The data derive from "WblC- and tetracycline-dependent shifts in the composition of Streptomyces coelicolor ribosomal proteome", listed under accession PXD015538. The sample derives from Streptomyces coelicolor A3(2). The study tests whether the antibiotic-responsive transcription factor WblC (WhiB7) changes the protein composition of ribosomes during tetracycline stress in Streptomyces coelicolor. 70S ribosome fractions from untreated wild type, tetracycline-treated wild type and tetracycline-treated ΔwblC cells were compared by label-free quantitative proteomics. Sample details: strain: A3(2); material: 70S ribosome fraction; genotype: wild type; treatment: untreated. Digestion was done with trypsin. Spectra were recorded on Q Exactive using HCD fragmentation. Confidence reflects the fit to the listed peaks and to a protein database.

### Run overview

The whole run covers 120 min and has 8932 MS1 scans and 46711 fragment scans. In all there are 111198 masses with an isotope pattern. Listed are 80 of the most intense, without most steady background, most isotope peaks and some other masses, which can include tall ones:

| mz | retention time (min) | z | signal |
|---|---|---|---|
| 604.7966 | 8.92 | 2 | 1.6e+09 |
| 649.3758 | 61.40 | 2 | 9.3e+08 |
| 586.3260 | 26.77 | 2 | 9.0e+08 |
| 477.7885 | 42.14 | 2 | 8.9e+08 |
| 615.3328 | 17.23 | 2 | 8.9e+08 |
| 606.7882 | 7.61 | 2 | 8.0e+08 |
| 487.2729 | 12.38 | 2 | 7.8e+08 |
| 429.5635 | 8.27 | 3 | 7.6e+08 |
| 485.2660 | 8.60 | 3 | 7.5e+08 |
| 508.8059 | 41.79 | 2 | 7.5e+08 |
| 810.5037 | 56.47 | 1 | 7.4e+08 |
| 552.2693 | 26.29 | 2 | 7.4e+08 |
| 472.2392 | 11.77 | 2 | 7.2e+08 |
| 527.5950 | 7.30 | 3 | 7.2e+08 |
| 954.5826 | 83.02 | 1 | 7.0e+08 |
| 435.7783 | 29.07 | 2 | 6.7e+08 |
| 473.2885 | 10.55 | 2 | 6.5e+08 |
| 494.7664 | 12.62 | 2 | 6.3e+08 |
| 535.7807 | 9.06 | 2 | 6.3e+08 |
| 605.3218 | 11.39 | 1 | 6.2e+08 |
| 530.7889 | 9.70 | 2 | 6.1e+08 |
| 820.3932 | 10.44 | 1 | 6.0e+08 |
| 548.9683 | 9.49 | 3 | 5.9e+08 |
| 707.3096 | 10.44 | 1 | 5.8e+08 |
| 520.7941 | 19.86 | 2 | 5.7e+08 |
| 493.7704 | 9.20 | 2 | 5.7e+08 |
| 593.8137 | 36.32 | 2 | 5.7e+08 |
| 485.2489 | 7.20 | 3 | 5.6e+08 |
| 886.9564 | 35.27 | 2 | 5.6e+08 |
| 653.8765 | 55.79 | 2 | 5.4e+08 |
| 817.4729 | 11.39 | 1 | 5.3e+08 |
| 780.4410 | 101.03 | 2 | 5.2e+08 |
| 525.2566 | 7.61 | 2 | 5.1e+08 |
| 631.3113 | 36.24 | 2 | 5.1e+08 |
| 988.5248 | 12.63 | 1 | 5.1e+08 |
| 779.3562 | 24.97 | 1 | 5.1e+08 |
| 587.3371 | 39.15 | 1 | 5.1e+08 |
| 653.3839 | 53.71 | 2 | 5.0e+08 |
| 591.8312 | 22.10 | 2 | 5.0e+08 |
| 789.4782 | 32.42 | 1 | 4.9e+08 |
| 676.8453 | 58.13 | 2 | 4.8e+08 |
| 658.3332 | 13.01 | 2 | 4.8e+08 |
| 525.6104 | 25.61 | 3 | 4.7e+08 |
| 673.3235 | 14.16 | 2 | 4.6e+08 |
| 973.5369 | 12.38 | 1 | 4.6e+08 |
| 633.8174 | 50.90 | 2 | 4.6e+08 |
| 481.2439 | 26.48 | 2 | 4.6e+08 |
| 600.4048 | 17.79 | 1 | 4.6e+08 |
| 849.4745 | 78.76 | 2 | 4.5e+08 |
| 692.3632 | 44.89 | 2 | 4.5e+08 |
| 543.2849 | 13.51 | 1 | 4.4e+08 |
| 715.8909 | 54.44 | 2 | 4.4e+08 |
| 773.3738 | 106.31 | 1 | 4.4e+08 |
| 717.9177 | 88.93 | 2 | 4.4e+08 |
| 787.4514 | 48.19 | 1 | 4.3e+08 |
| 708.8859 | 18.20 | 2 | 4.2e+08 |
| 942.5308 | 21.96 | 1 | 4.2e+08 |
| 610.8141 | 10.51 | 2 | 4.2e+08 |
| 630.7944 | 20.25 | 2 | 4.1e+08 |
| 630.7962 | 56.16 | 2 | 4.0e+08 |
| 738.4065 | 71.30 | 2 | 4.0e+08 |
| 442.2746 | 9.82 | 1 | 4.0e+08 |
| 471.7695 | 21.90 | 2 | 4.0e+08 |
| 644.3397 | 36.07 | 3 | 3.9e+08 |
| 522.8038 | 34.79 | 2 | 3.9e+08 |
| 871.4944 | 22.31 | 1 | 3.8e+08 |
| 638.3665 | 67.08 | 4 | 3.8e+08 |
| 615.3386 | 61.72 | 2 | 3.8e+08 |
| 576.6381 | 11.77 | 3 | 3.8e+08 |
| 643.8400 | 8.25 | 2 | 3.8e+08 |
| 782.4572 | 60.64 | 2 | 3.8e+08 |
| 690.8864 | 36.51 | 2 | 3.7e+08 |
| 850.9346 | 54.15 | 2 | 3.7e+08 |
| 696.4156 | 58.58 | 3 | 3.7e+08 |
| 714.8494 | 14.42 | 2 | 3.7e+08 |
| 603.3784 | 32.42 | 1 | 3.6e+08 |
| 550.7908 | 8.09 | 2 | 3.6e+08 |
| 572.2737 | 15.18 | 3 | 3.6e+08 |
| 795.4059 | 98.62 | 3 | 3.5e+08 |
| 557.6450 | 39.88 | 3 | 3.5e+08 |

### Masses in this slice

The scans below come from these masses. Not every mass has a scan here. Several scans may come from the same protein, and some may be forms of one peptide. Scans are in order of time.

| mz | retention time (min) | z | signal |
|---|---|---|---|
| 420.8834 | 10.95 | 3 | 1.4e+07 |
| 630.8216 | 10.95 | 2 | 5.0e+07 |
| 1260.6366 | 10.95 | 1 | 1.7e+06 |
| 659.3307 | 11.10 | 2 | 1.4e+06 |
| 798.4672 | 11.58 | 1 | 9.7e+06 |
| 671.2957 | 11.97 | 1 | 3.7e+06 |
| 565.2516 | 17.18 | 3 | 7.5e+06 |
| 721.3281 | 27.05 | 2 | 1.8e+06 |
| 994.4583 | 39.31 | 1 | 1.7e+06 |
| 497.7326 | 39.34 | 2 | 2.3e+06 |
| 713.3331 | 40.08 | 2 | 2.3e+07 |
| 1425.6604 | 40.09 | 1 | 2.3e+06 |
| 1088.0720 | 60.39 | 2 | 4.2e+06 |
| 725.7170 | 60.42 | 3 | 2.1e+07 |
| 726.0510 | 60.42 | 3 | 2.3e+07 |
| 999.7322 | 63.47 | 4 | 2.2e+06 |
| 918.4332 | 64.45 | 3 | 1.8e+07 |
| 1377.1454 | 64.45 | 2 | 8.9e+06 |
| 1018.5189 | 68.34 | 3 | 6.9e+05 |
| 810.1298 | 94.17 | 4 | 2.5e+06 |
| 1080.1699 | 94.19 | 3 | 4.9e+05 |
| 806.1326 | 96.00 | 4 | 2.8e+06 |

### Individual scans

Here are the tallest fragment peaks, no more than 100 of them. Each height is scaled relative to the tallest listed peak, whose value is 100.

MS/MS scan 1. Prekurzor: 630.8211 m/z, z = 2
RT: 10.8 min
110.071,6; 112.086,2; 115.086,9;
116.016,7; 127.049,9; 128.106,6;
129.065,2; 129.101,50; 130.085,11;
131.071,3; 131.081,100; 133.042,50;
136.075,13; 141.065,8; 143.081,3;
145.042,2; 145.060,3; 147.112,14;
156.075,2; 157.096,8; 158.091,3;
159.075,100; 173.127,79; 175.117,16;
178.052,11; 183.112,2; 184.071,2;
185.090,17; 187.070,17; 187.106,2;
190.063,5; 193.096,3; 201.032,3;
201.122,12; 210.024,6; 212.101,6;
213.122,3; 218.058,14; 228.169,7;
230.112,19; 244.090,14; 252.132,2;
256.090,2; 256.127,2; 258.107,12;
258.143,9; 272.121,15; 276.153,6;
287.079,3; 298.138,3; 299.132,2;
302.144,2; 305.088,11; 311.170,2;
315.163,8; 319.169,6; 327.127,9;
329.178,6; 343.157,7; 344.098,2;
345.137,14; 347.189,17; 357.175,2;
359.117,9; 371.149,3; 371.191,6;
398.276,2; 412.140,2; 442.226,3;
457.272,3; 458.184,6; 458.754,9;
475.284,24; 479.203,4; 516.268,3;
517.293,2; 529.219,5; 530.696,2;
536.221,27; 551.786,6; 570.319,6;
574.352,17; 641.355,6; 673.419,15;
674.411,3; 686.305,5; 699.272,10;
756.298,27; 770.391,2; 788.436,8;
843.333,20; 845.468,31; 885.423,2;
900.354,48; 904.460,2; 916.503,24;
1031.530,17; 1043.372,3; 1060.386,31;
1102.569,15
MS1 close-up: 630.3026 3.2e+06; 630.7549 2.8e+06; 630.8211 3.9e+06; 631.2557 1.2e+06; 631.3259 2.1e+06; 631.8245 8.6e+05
Identified fragments: {"y1 +K": 147.112, "y2 +E": 276.153, "y3 +A": 347.189, "y4 +K": 475.284, "y5 +V": 574.352, "y6 +V": 673.419, "y8 +GD": 845.468, "y9 +A": 916.503, "y9++": 458.754, "y10 +D": 1031.530, "y10++": 516.268, "y11 +A": 1102.569, "y11++": 551.786, "b2 +SA": 159.075, "b3 +A": 230.112, "b4 +D": 345.137, "y1-H2O": 129.101, "y1-NH3": 130.085, "y2-H2O": 258.143, "y3-H2O": 329.178, "y4-H2O": 457.272, "b2-H2O": 141.065, "b3-H2O": 212.101, "b4-H2O": 327.127, "a2": 131.081, "AA-CO internal": 115.086, "AG internal": 129.065, "AA internal": 143.081, "AD internal": 187.070, "VK internal": 228.169, "DAG internal": 244.090, "AAD internal": 258.107, "GDV internal": 272.121, "AGDV internal": 343.157, "DAGD internal": 359.117, "GDVV internal": 371.191, "VVKA internal": 398.276}
Leading candidate: SAADAGDVVKAEK
Conf.: firm, 99%
Source protein: DNA-directed RNA polymerase subunit beta (rpoB, Q9L0L0)

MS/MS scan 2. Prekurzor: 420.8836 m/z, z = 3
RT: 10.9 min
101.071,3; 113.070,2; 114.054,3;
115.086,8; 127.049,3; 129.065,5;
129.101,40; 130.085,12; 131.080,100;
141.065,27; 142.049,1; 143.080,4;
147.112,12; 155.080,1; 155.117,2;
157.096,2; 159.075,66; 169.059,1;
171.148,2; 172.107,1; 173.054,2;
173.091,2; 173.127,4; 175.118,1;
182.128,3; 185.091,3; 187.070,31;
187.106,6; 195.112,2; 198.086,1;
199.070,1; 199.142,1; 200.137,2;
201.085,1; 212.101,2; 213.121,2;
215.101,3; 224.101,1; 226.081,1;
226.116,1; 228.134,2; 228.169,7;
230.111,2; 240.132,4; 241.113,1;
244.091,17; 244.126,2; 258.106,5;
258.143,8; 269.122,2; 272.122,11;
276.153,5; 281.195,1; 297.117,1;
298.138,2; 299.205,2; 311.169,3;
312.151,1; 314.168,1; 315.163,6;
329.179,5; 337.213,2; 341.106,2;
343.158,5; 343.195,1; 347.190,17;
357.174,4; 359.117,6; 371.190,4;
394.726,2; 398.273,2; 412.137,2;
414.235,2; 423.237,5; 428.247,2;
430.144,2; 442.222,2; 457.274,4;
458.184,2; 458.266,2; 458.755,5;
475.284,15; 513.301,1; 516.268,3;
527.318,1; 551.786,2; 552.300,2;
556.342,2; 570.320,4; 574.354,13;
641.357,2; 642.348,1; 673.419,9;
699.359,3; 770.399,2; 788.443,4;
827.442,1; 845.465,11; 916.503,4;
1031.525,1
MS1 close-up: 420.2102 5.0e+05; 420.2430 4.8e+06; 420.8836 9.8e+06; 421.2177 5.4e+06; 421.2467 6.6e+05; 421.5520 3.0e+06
The same neutral mass as scan 1, at another charge and at about the same time. The peaks in common include that scan's y5, y6, y8, y9, y9++, y10, y10++ and y11++.
Identified fragments: {"y1 +K": 147.112, "y2 +E": 276.153, "y3 +A": 347.190, "y4 +K": 475.284, "y5 +V": 574.354, "y6 +V": 673.419, "y6++": 337.213, "y7 +D": 788.443, "y7++": 394.726, "y8 +G": 845.465, "y8++": 423.237, "y9 +A": 916.503, "y9++": 458.755, "y10 +D": 1031.525, "y10++": 516.268, "y11++ +A": 551.786, "b2 +SA": 159.075, "b3 +A": 230.111, "y1-H2O": 129.101, "y1-NH3": 130.085, "y2-H2O": 258.143, "y3-H2O": 329.179, "y4-H2O": 457.274, "y5-H2O": 556.342, "y8-H2O++": 414.235, "b2-H2O": 141.065, "b3-H2O": 212.101, "a2": 131.080, "AG-CO internal": 101.071, "AA-CO internal": 115.086, "AG internal": 129.065, "AA internal": 143.080, "VV-CO internal": 171.148, "GD internal": 173.054, "AE-CO internal": 173.091, "AD internal": 187.070, "DV-CO internal": 187.106, "VV internal": 199.142, "KA internal": 200.137, "AE internal": 201.085, "DV internal": 215.101, "VK internal": 228.169, "DAG internal": 244.091, "AAD internal": 258.106, "GDV internal": 272.122, "VKA internal": 299.205, "DVV internal": 314.168, "AGDV internal": 343.158, "DAGD internal": 359.117, "GDVV internal": 371.190, "VVKA internal": 398.273, "VKAE internal": 428.247}
Leading candidate: SAADAGDVVKAEK
Conf.: firm, 99%
Source protein: DNA-directed RNA polymerase subunit beta (rpoB, Q9L0L0)

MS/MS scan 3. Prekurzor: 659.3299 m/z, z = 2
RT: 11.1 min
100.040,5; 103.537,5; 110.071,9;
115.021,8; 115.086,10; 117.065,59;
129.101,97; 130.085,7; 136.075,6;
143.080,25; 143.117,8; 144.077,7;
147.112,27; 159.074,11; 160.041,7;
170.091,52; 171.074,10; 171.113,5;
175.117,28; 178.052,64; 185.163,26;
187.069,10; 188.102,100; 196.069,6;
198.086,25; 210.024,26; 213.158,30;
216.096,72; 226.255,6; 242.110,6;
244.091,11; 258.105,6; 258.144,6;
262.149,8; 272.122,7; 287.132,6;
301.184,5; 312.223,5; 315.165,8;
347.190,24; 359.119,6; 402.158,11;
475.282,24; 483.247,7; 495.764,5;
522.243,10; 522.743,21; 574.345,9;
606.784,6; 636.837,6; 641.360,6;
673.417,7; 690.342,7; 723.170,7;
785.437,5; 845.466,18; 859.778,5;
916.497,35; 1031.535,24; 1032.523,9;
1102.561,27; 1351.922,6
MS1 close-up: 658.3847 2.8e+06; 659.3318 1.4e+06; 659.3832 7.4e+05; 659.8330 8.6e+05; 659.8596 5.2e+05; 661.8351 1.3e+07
Against scan 2, the neutral mass is about 57.02 Da heavier. Recurring here: that scan's y1, y3, y4, y5, y6, y8, y9 and y10. Moved by the same mass: that scan's b2 to 216.096, b3 to 287.132.
Identified fragments: {"y1 +K": 147.112, "y3 +AE": 347.190, "y4 +K": 475.282, "y5 +V": 574.345, "y6 +V": 673.417, "y8 +GD": 845.466, "y9 +A": 916.497, "y10 +D": 1031.535, "y11 +A": 1102.561, "b2 +[Carbamidomethyl]-SA": 216.096, "b3 +A": 287.132, "b4 +D": 402.158, "y1-H2O": 129.101, "y1-NH3": 130.085, "y2-H2O": 258.144, "b2-H2O": 198.086, "a1": 117.065, "a2": 188.102, "AA-CO internal": 115.086, "AA internal": 143.080, "AD-CO internal": 159.074, "AD internal": 187.069, "DAG internal": 244.091, "AAD internal": 258.105, "GDV internal": 272.122, "DAGD internal": 359.119}
Leading candidate: [Carbamidomethyl]-SAADAGDVVKAEK
Conf.: fair, 65%
Source protein: DNA-directed RNA polymerase subunit beta (rpoB, Q9L0L0), if the peptide is right

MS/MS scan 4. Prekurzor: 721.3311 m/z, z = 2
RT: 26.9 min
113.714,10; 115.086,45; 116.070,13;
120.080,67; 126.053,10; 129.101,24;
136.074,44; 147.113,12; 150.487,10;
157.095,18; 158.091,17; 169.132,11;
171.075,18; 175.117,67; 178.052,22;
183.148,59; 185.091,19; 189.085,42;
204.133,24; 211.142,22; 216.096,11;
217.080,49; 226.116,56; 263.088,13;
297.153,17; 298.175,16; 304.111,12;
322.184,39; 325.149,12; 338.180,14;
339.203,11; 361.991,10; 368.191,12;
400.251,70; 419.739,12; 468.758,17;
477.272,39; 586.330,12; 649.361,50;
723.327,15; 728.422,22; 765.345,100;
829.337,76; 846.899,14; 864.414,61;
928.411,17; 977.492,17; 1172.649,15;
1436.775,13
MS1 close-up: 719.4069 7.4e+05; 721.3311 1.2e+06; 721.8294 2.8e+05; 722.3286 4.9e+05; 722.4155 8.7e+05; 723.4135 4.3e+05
Identified fragments: {"y1 +R": 175.117, "y2 +Y": 338.180, "y7": 829.337, "y8 +V": 928.411, "b2 +SE": 217.080, "b3 +S": 304.111, "y1-NH3": 158.091, "y7-CH4SO": 765.345, "y8-CH4SO": 864.414, "y9-CH4SO": 977.492, "a2": 189.085, "GTG internal": 216.096, "SPL internal": 298.175, "immonium Y": 136.074}
Leading candidate: SESPLVGTGM[Oxidation]EYR
Conf.: firm, 99%
Source protein: DNA-directed RNA polymerase subunit beta (rpoB, Q9L0L0)

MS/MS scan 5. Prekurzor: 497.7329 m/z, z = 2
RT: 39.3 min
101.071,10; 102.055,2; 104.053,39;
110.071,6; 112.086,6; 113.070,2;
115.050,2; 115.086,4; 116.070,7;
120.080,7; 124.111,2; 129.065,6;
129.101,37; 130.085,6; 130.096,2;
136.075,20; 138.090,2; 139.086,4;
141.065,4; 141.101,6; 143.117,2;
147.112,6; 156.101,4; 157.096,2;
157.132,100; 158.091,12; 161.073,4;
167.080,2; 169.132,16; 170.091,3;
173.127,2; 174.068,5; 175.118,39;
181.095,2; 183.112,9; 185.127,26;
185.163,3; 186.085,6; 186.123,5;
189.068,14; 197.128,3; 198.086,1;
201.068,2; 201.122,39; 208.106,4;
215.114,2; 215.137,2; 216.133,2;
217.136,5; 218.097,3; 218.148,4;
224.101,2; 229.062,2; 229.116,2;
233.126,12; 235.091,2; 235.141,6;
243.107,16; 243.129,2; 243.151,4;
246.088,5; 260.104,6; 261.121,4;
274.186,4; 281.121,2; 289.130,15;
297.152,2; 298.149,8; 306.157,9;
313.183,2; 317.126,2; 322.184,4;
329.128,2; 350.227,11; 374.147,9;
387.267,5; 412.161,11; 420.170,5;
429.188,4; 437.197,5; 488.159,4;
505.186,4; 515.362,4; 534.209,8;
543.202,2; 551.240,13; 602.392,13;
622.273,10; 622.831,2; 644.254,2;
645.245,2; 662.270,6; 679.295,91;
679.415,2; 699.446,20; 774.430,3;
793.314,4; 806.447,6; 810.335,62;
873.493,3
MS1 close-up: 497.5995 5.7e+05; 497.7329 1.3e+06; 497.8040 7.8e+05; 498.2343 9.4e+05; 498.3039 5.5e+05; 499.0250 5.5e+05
Identified fragments: {"y1 +R": 175.118, "y2 +M": 306.157, "y3 +M": 437.197, "y4 +N": 551.240, "y5 +A": 622.273, "y6 +G": 679.295, "y7 +M": 810.335, "b2 +AL": 185.127, "y1-NH3": 158.091, "y2-NH3": 289.130, "y3-NH3": 420.170, "y4-NH3": 534.209, "y6-NH3": 662.270, "y7-NH3": 793.314, "a2": 157.132, "GA-CO internal": 101.071, "GA internal": 129.065, "MG-CO internal": 161.073, "AN internal": 186.085, "MG internal": 189.068, "GAN internal": 243.107, "NM internal": 246.088, "MGA internal": 260.104, "ANM internal": 317.126, "MGAN internal": 374.147, "immonium M": 104.053, "immonium R-NH3": 112.086}
Leading candidate: ALMGANMMR
Conf.: firm, 99%
Source protein: DNA-directed RNA polymerase subunit beta (rpoB, Q9L0L0)

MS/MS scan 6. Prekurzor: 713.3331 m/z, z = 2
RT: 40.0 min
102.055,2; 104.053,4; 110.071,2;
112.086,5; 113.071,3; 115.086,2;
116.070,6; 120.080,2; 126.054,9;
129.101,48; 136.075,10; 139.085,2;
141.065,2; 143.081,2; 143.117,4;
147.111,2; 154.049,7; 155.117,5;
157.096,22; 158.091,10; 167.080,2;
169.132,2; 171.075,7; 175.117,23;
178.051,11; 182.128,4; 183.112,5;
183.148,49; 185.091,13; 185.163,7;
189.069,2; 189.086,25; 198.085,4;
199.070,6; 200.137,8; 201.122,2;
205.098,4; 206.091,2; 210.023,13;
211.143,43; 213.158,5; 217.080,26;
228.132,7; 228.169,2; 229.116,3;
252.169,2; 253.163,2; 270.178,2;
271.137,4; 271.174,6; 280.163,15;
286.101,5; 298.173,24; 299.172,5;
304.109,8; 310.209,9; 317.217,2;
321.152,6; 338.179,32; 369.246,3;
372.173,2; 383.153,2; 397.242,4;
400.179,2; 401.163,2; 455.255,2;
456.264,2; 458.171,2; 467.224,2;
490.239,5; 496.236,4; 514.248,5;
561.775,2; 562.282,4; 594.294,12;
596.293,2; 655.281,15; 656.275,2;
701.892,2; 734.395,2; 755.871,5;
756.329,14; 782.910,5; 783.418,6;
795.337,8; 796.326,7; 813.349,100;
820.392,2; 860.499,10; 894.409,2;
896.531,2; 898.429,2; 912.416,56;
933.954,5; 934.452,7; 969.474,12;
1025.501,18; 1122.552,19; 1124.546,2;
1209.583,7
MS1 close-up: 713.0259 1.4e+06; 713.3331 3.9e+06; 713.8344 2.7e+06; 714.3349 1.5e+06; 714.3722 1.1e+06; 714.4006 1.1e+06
Relative to scan 4, this peptide measures about 16.00 Da lighter. Recurring here: that scan's b2, b3, y1 and y2. Moved by the same mass: scan 4's y7 to 813.349, y8 to 912.416.
Identified fragments: {"y1 +R": 175.117, "y2 +Y": 338.179, "y3 +E": 467.224, "y5 +GM": 655.281, "y6 +T": 756.329, "y7 +G": 813.349, "y8 +V": 912.416, "y9 +L": 1025.501, "y10 +P": 1122.552, "y10++": 561.775, "y11 +S": 1209.583, "b2 +SE": 217.080, "b3 +S": 304.109, "b4 +P": 401.163, "b5 +L": 514.248, "y1-NH3": 158.091, "y2-NH3": 321.152, "y7-H2O": 795.337, "y7-NH3": 796.326, "y8-H2O": 894.409, "y11-H2O++": 596.293, "b2-H2O": 199.070, "b3-H2O": 286.101, "b4-H2O": 383.153, "b5-H2O": 496.236, "a2": 189.086, "VG-CO internal": 129.101, "VG internal": 157.096, "SP-H2O internal": 167.080, "PL-CO internal": 183.148, "SP internal": 185.091, "LV-CO internal": 185.163, "GM internal": 189.069, "PL internal": 211.143, "LV internal": 213.158, "LVG internal": 270.178, "SPL-H2O internal": 280.163, "SPL internal": 298.173, "PLV internal": 310.209, "SPLV internal": 397.242, "immonium E": 102.055, "immonium M": 104.053, "immonium R-NH3": 112.086, "immonium Y": 136.075}
Leading candidate: SESPLVGTGMEYR
Conf.: firm, 99%
Source protein: DNA-directed RNA polymerase subunit beta (rpoB, Q9L0L0)

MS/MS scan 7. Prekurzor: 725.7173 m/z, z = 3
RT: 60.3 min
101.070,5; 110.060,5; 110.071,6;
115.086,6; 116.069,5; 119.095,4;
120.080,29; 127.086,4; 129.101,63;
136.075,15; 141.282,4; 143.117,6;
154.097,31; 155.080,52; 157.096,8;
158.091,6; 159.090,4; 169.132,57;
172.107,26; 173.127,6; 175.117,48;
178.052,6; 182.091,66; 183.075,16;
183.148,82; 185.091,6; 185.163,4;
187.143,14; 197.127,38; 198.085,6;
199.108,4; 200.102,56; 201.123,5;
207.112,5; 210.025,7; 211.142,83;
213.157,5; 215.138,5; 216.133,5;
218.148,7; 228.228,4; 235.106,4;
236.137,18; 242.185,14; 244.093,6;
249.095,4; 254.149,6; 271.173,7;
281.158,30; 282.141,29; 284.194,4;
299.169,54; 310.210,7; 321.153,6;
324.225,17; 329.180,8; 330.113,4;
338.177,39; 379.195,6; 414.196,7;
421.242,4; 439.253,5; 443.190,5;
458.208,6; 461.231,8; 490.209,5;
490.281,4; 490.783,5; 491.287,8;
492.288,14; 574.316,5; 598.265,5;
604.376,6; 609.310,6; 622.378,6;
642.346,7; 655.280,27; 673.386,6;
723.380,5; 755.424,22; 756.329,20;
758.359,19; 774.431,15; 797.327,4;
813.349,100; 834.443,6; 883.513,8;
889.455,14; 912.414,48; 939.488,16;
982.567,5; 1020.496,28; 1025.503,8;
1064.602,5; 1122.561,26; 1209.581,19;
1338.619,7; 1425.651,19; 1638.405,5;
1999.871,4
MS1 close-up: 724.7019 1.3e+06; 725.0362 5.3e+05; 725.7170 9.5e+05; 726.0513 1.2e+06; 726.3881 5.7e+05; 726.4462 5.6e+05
Relative to scan 6, the neutral mass is about 749.48 Da heavier. Shared peaks include that scan's y2, y5, y6, y7, y8, y9, y10 and y11.
Identified fragments: {"y1 +R": 175.117, "y2 +Y": 338.177, "y4 +ME": 598.265, "y5 +G": 655.280, "y6 +T": 756.329, "y7 +G": 813.349, "y8 +V": 912.414, "y9 +L": 1025.503, "y10 +P": 1122.561, "y11 +S": 1209.581, "y12 +E": 1338.619, "y13 +S": 1425.651, "b2 +QA": 200.102, "b3 +V": 299.169, "b6 +PLI": 622.378, "y1-NH3": 158.091, "y2-NH3": 321.153, "b2-H2O": 182.091, "b2-NH3": 183.075, "b3-H2O": 281.158, "b3-NH3": 282.141, "b4-NH3": 379.195, "b5-H2O": 491.287, "b6-H2O": 604.376, "b13-NH3++": 673.386, "a1": 101.070, "a2": 172.107, "a3": 271.173, "VG-CO internal": 129.101, "VG internal": 157.096, "VP-CO internal": 169.132, "PL-CO internal": 183.148, "SP internal": 185.091, "LV-CO internal": 185.163, "VP internal": 197.127, "PL internal": 211.142, "LV internal": 213.157, "KS internal": 216.133, "IK internal": 242.185, "VPL internal": 310.210, "PLI internal": 324.225, "immonium Y": 136.075}
Leading candidate: QAVPLIKSESPLVGTGMEYR
Conf.: firm, 99%
Source protein: DNA-directed RNA polymerase subunit beta (rpoB, Q9L0L0)

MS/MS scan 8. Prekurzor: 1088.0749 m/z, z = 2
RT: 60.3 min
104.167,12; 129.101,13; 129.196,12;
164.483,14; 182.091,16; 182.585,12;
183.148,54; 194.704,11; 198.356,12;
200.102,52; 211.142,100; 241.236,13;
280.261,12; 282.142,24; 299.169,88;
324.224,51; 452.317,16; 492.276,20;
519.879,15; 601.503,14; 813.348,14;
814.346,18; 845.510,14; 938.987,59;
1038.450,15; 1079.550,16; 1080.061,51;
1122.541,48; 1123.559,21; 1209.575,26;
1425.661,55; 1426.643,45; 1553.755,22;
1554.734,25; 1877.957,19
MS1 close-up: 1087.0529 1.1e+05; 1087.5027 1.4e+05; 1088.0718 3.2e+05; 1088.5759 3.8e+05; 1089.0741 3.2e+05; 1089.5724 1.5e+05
The same neutral mass as scan 7, in a different charge state and at about the same time. Shared peaks include that scan's b2, b3, y7, y10, y11 and y13.
Identified fragments: {"y7": 813.348, "y10 +PLV": 1122.541, "y11 +S": 1209.575, "y13 +SE": 1425.661, "y14 +K": 1553.755, "y17++ +PLI": 938.987, "b2 +QA": 200.102, "b3 +V": 299.169, "b2-H2O": 182.091, "b3-NH3": 282.142, "b5-NH3": 492.276, "parent-NH3++": 1079.550, "PL-CO internal": 183.148, "PL internal": 211.142, "PLI internal": 324.224, "PLIK internal": 452.317}
Leading candidate: QAVPLIKSESPLVGTGMEYR
Conf.: good, 90%
Source protein: DNA-directed RNA polymerase subunit beta (rpoB, Q9L0L0)

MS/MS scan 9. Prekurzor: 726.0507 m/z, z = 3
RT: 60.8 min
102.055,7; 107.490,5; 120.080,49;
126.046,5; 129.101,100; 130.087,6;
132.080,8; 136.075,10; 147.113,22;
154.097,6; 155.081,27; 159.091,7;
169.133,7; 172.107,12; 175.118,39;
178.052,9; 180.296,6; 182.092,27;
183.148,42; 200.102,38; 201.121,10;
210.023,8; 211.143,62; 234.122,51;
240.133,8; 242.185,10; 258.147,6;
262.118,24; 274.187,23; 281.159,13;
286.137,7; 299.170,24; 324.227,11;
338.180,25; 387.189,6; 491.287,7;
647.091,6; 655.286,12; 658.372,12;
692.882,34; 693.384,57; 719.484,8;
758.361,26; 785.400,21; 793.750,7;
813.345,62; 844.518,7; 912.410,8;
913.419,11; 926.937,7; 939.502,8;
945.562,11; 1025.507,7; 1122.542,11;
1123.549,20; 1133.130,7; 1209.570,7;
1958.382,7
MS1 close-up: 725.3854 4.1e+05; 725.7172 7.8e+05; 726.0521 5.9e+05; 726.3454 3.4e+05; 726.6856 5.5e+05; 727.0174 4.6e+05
Identified fragments: {"y1 +R": 175.118, "y2 +Y": 338.180, "y5 +GME": 655.286, "y7 +GT": 813.345, "y8 +V": 912.410, "y9 +L": 1025.507, "y10 +P": 1122.542, "y11 +S": 1209.570, "b2 +QA": 200.102, "b3 +V": 299.170, "b2-H2O": 182.092, "b3-H2O": 281.159, "b5-H2O": 491.287, "a2": 172.107, "PLI internal": 324.227, "immonium E": 102.055, "immonium Y": 136.075, "y8 M+1": 913.419, "y10 M+1": 1123.549}
Leading candidate: QAVPLIKSESPLVGTGMEYR at M+1
Conf.: firm, 99%
Source protein: DNA-directed RNA polymerase subunit beta (rpoB, Q9L0L0)

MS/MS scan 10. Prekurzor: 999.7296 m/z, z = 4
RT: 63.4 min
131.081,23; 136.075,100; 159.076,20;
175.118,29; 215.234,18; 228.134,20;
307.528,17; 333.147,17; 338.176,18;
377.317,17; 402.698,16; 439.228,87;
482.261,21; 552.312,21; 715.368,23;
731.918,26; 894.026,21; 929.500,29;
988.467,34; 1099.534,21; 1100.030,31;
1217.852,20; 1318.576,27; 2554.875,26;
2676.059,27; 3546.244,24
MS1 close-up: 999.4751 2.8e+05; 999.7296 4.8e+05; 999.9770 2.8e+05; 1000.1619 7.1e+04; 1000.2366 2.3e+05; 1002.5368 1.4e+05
Identified fragments: {"y1 +R": 175.118, "y2 +Y": 338.176, "y3 +T": 439.228, "y4 +I": 552.312, "y5 +Y": 715.368, "y8 +DGT": 988.467, "y11 +TND": 1318.576, "b2 +SA": 159.076, "b23++": 1099.534, "a2": 131.081, "VQ internal": 228.134, "immonium Y": 136.075, "b23++ M+1": 1100.030}
Leading candidate: SAADAGDVVKAEKAGVVQEVSADYITTTNDDGTYITYR at M+2
Conf.: tentative, 50%
Could also be: SAADAGDVVKAEKAGVVQ[Deamidated]EVSADYITTTNDDGTYITYR at M+1 (speculative, 5%)
The 1 Da shift has two readings: isotope or deamidation.
Source protein: DNA-directed RNA polymerase subunit beta (rpoB, Q9L0L0), if the peptide is right

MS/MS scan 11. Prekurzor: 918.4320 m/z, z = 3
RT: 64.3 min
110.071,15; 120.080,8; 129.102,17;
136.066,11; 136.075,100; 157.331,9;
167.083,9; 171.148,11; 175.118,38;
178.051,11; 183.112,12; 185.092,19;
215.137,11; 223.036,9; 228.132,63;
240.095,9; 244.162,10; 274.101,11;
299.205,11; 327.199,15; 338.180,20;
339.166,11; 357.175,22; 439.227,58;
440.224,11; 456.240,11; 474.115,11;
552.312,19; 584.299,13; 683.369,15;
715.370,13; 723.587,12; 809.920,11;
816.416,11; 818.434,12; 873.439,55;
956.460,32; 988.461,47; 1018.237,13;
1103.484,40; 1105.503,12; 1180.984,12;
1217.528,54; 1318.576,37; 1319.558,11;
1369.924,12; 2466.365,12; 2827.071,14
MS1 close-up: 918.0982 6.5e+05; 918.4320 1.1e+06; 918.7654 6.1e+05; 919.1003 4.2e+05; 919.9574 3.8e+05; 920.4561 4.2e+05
Identified fragments: {"y1 +R": 175.118, "y2 +Y": 338.180, "y3 +T": 439.227, "y4 +I": 552.312, "y5 +Y": 715.370, "y6 +T": 816.416, "y7 +G": 873.439, "y8 +D": 988.461, "y9 +D": 1103.484, "y10 +N": 1217.528, "y11 +T": 1318.576, "b3 +AGV": 228.132, "b4 +V": 327.199, "b6 +QE": 584.299, "b7 +V": 683.369, "b10 +SAD": 956.460, "a4": 299.205, "IT internal": 215.137, "SAD internal": 274.101, "VQE-H2O internal": 339.166, "VQE internal": 357.175, "VVQE internal": 456.240, "immonium Y": 136.075}
Leading candidate: AGVVQEVSADYITTTNDDGTYITYR at M+1
Conf.: firm, 99%
Source protein: DNA-directed RNA polymerase subunit beta (rpoB, Q9L0L0)

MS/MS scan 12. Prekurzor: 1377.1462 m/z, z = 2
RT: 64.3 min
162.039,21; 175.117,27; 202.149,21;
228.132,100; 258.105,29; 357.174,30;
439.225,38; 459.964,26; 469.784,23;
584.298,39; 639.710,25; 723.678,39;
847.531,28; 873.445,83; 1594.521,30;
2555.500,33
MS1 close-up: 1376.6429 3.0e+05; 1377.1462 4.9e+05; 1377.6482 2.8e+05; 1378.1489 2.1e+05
Identified fragments: {"y1 +R": 175.117, "y3 +TY": 439.225, "y7": 873.445, "b3 +AGV": 228.132, "b6 +VQE": 584.298, "QE internal": 258.105, "VQE internal": 357.174}
Leading candidate: AGVVQEVSADYITTTNDDGTYITYR at M+1
Conf.: tentative, 60%
Source protein: DNA-directed RNA polymerase subunit beta (rpoB, Q9L0L0), if the peptide is right

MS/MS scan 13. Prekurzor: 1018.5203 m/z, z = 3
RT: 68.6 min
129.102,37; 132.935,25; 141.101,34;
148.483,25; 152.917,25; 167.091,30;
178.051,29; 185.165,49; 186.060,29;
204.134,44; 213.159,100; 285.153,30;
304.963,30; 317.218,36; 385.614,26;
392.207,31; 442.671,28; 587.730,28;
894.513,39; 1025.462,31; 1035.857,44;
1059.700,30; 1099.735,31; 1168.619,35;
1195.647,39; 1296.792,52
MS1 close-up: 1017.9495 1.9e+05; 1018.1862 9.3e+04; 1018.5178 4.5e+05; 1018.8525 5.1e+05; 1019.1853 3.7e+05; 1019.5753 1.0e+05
Identified fragments: {"y2 +GK": 204.134, "y3 +L": 317.218, "b2 +VI": 213.159, "b11": 1195.647, "y1-H2O": 129.102, "a2": 185.165}
Leading candidate: VIVAEGDRIIEGQVLADGPATENGEMALGK at M+1
Conf.: tentative, 55%
Could also be: VIVAEGDRIIEGQVLADGPATEN[Deamidated]GEMALGK (speculative, 5%)
The 1 Da shift has two readings: isotope or deamidation.
Source protein: DNA-directed RNA polymerase subunit beta (rpoB, Q9L0L0), if the peptide is right

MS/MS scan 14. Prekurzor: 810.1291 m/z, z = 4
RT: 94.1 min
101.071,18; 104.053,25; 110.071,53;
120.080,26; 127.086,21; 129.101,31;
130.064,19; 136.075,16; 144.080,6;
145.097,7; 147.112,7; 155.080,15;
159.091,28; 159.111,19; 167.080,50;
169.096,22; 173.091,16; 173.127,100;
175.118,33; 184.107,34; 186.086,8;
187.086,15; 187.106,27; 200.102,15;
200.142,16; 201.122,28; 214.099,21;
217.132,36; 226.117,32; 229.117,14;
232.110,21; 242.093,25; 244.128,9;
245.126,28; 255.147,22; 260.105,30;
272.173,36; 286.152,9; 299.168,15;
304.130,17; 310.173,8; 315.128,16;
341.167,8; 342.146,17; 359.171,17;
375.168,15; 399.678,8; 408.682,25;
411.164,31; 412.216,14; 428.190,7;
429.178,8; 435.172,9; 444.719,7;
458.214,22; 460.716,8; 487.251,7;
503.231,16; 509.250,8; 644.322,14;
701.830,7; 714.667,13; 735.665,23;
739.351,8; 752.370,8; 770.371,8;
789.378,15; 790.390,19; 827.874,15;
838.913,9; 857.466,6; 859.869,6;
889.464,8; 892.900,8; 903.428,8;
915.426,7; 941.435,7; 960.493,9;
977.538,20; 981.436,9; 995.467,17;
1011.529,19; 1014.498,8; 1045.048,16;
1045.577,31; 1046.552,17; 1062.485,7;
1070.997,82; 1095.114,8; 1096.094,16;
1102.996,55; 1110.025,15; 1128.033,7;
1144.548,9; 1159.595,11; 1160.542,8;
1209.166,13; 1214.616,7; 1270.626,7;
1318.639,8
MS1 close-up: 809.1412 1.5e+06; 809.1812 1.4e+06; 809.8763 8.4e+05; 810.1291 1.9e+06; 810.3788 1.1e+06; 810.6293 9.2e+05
Identified fragments: {"y1 +R": 175.118, "y15++": 859.869, "y19++": 1102.996, "y19+++": 735.665, "b2 +QM": 260.105, "b3 +V": 359.171, "y15-CH4SO++": 827.874, "y19-CH4SO++": 1070.997, "b2-H2O": 242.093, "b3-NH3": 342.146, "b4-H2O": 428.190, "b4-NH3": 429.178, "b10-H2O": 1014.498, "a1": 101.071, "a2": 232.110, "ATA-H2O internal": 226.117, "ATA internal": 244.128, "TAM internal": 304.130, "ATAM internal": 375.168, "PFLE internal": 487.251, "immonium M": 104.053, "immonium H": 110.071, "immonium F": 120.080}
Leading candidate: QMVSVATAMIPFLEHDDANRALM[Oxidation]GANMMR at M+1
Conf.: speculative, 30%
Could also be: QMVSVATAMIPFLEHDDANRALMGANM[Oxidation]MR at M+1 (speculative, 15%); QMVSVATAMIPFLEHDDANRALMGANMM[Oxidation]R at M+1 (speculative, 10%)
These differ only in where the modification sits.
Source protein: DNA-directed RNA polymerase subunit beta (rpoB, Q9L0L0), if the peptide is right

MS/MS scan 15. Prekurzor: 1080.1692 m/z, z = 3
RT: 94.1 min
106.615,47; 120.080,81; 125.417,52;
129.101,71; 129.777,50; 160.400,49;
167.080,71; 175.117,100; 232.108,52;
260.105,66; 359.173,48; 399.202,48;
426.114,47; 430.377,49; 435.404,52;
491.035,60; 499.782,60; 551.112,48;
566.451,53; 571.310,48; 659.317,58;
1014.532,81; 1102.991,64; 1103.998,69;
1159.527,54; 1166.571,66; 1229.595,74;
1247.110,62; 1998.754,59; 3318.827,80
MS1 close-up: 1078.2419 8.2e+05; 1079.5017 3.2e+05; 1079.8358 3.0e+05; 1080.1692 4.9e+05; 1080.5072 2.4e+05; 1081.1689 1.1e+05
Identified fragments: {"y1 +R": 175.117, "y10": 1166.571, "y19++": 1102.991, "y20++ +I": 1159.527, "b2 +QM": 260.105, "b3 +V": 359.173, "a2": 232.108, "immonium F": 120.080}
Leading candidate: QMVSVATAMIPFLEHDDANRALM[Oxidation]GANMMR at M+2
Conf.: tentative, 40%
Could also be: QMVSVATAMIPFLEHDDANRALMGANMM[Oxidation]R at M+2 (speculative, 10%); QMVSVATAMIPFLEHDDANRALMGANM[Oxidation]MR at M+2 (speculative, 10%)
These differ only in where the modification sits.
Source protein: DNA-directed RNA polymerase subunit beta (rpoB, Q9L0L0), if the peptide is right

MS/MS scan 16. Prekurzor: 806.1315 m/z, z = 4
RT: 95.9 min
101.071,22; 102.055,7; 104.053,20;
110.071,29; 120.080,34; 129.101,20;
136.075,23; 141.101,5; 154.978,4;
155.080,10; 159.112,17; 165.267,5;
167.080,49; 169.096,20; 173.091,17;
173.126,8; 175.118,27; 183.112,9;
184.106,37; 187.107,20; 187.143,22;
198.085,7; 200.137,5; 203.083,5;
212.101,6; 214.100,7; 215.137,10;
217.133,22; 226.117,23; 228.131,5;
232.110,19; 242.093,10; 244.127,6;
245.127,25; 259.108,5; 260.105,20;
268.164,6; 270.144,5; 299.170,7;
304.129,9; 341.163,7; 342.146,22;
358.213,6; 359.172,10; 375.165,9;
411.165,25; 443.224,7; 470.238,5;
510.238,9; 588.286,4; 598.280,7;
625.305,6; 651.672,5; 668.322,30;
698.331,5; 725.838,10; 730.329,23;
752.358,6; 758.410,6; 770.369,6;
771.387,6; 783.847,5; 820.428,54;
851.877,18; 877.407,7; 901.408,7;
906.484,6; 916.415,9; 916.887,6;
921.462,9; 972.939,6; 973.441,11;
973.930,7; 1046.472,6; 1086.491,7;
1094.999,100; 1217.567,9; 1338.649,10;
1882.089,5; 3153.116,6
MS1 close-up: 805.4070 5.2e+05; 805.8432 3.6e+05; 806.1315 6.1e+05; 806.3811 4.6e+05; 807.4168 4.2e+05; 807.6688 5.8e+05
Identified fragments: {"y1 +R": 175.118, "y12++": 668.322, "y13++ +D": 725.838, "y15++ +HD": 851.877, "y17++ +LE": 972.939, "y18++ +F": 1046.472, "y19++ +P": 1094.999, "y19+++": 730.329, "b2 +QM": 260.105, "b3 +V": 359.172, "y19-NH3++": 1086.491, "b2-H2O": 242.093, "b3-H2O": 341.163, "b3-NH3": 342.146, "b16-NH3++": 877.407, "a1": 101.071, "a2": 232.110, "AT-H2O internal": 155.080, "VS-CO internal": 159.112, "VS-H2O internal": 169.096, "AT internal": 173.091, "VS internal": 187.107, "AM internal": 203.083, "PF-CO internal": 217.133, "ATA-H2O internal": 226.117, "ATA internal": 244.127, "PF internal": 245.127, "TAM internal": 304.129, "ATAM internal": 375.165, "immonium E": 102.055, "immonium M": 104.053, "immonium H": 110.071, "immonium F": 120.080, "y17++ M+1": 973.441}
Leading candidate: QMVSVATAMIPFLEHDDANRALMGANMMR at M+1
Conf.: good, 90%
Source protein: DNA-directed RNA polymerase subunit beta (rpoB, Q9L0L0)

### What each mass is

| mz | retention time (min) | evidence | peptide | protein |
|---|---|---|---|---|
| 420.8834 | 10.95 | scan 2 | SAADAGDVVKAEK | rpoB |
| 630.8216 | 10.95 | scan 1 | SAADAGDVVKAEK | rpoB |
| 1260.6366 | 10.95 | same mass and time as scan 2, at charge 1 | SAADAGDVVKAEK | rpoB |
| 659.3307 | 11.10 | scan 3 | [Carbamidomethyl]-SAADAGDVVKAEK (uncertain) | rpoB, if the peptide is right |
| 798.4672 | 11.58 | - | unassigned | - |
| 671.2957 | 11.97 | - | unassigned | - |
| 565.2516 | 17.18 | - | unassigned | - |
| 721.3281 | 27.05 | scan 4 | SESPLVGTGM[Oxidation]EYR | rpoB |
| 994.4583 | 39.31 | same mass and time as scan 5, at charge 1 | ALMGANMMR | rpoB |
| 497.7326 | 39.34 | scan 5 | ALMGANMMR | rpoB |
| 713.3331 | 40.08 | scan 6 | SESPLVGTGMEYR | rpoB |
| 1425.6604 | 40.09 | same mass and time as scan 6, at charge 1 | SESPLVGTGMEYR | rpoB |
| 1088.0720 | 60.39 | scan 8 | QAVPLIKSESPLVGTGMEYR | rpoB |
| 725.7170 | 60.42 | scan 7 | QAVPLIKSESPLVGTGMEYR | rpoB |
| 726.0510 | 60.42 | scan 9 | QAVPLIKSESPLVGTGMEYR at M+1 | rpoB |
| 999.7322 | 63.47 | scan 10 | SAADAGDVVKAEKAGVVQEVSADYITTTNDDGTYITYR at M+2 (uncertain) | rpoB, if the peptide is right |
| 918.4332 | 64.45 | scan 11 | AGVVQEVSADYITTTNDDGTYITYR at M+1 | rpoB |
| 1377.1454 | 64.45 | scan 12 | AGVVQEVSADYITTTNDDGTYITYR at M+1 (uncertain) | rpoB, if the peptide is right |
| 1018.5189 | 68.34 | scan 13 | VIVAEGDRIIEGQVLADGPATENGEMALGK at M+1 (uncertain) | rpoB, if the peptide is right |
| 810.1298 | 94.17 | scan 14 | QMVSVATAMIPFLEHDDANRALM[Oxidation]GANMMR at M+1 (only a guess) | rpoB, if the peptide is right |
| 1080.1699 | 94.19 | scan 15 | QMVSVATAMIPFLEHDDANRALM[Oxidation]GANMMR at M+2 (only a guess) | rpoB, if the peptide is right |
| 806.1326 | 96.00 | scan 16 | QMVSVATAMIPFLEHDDANRALMGANMMR at M+1 | rpoB |

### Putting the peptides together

- Scans 1, 2, 4, 5, 6, 7, 8, 9, 11 and 16: 6 peptides of DNA-directed RNA polymerase subunit beta (rpoB, Q9L0L0). These scans cover residues 571-657 of its 1161 residues. Scans 3, 10, 12, 13, 14 and 15 may belong here too.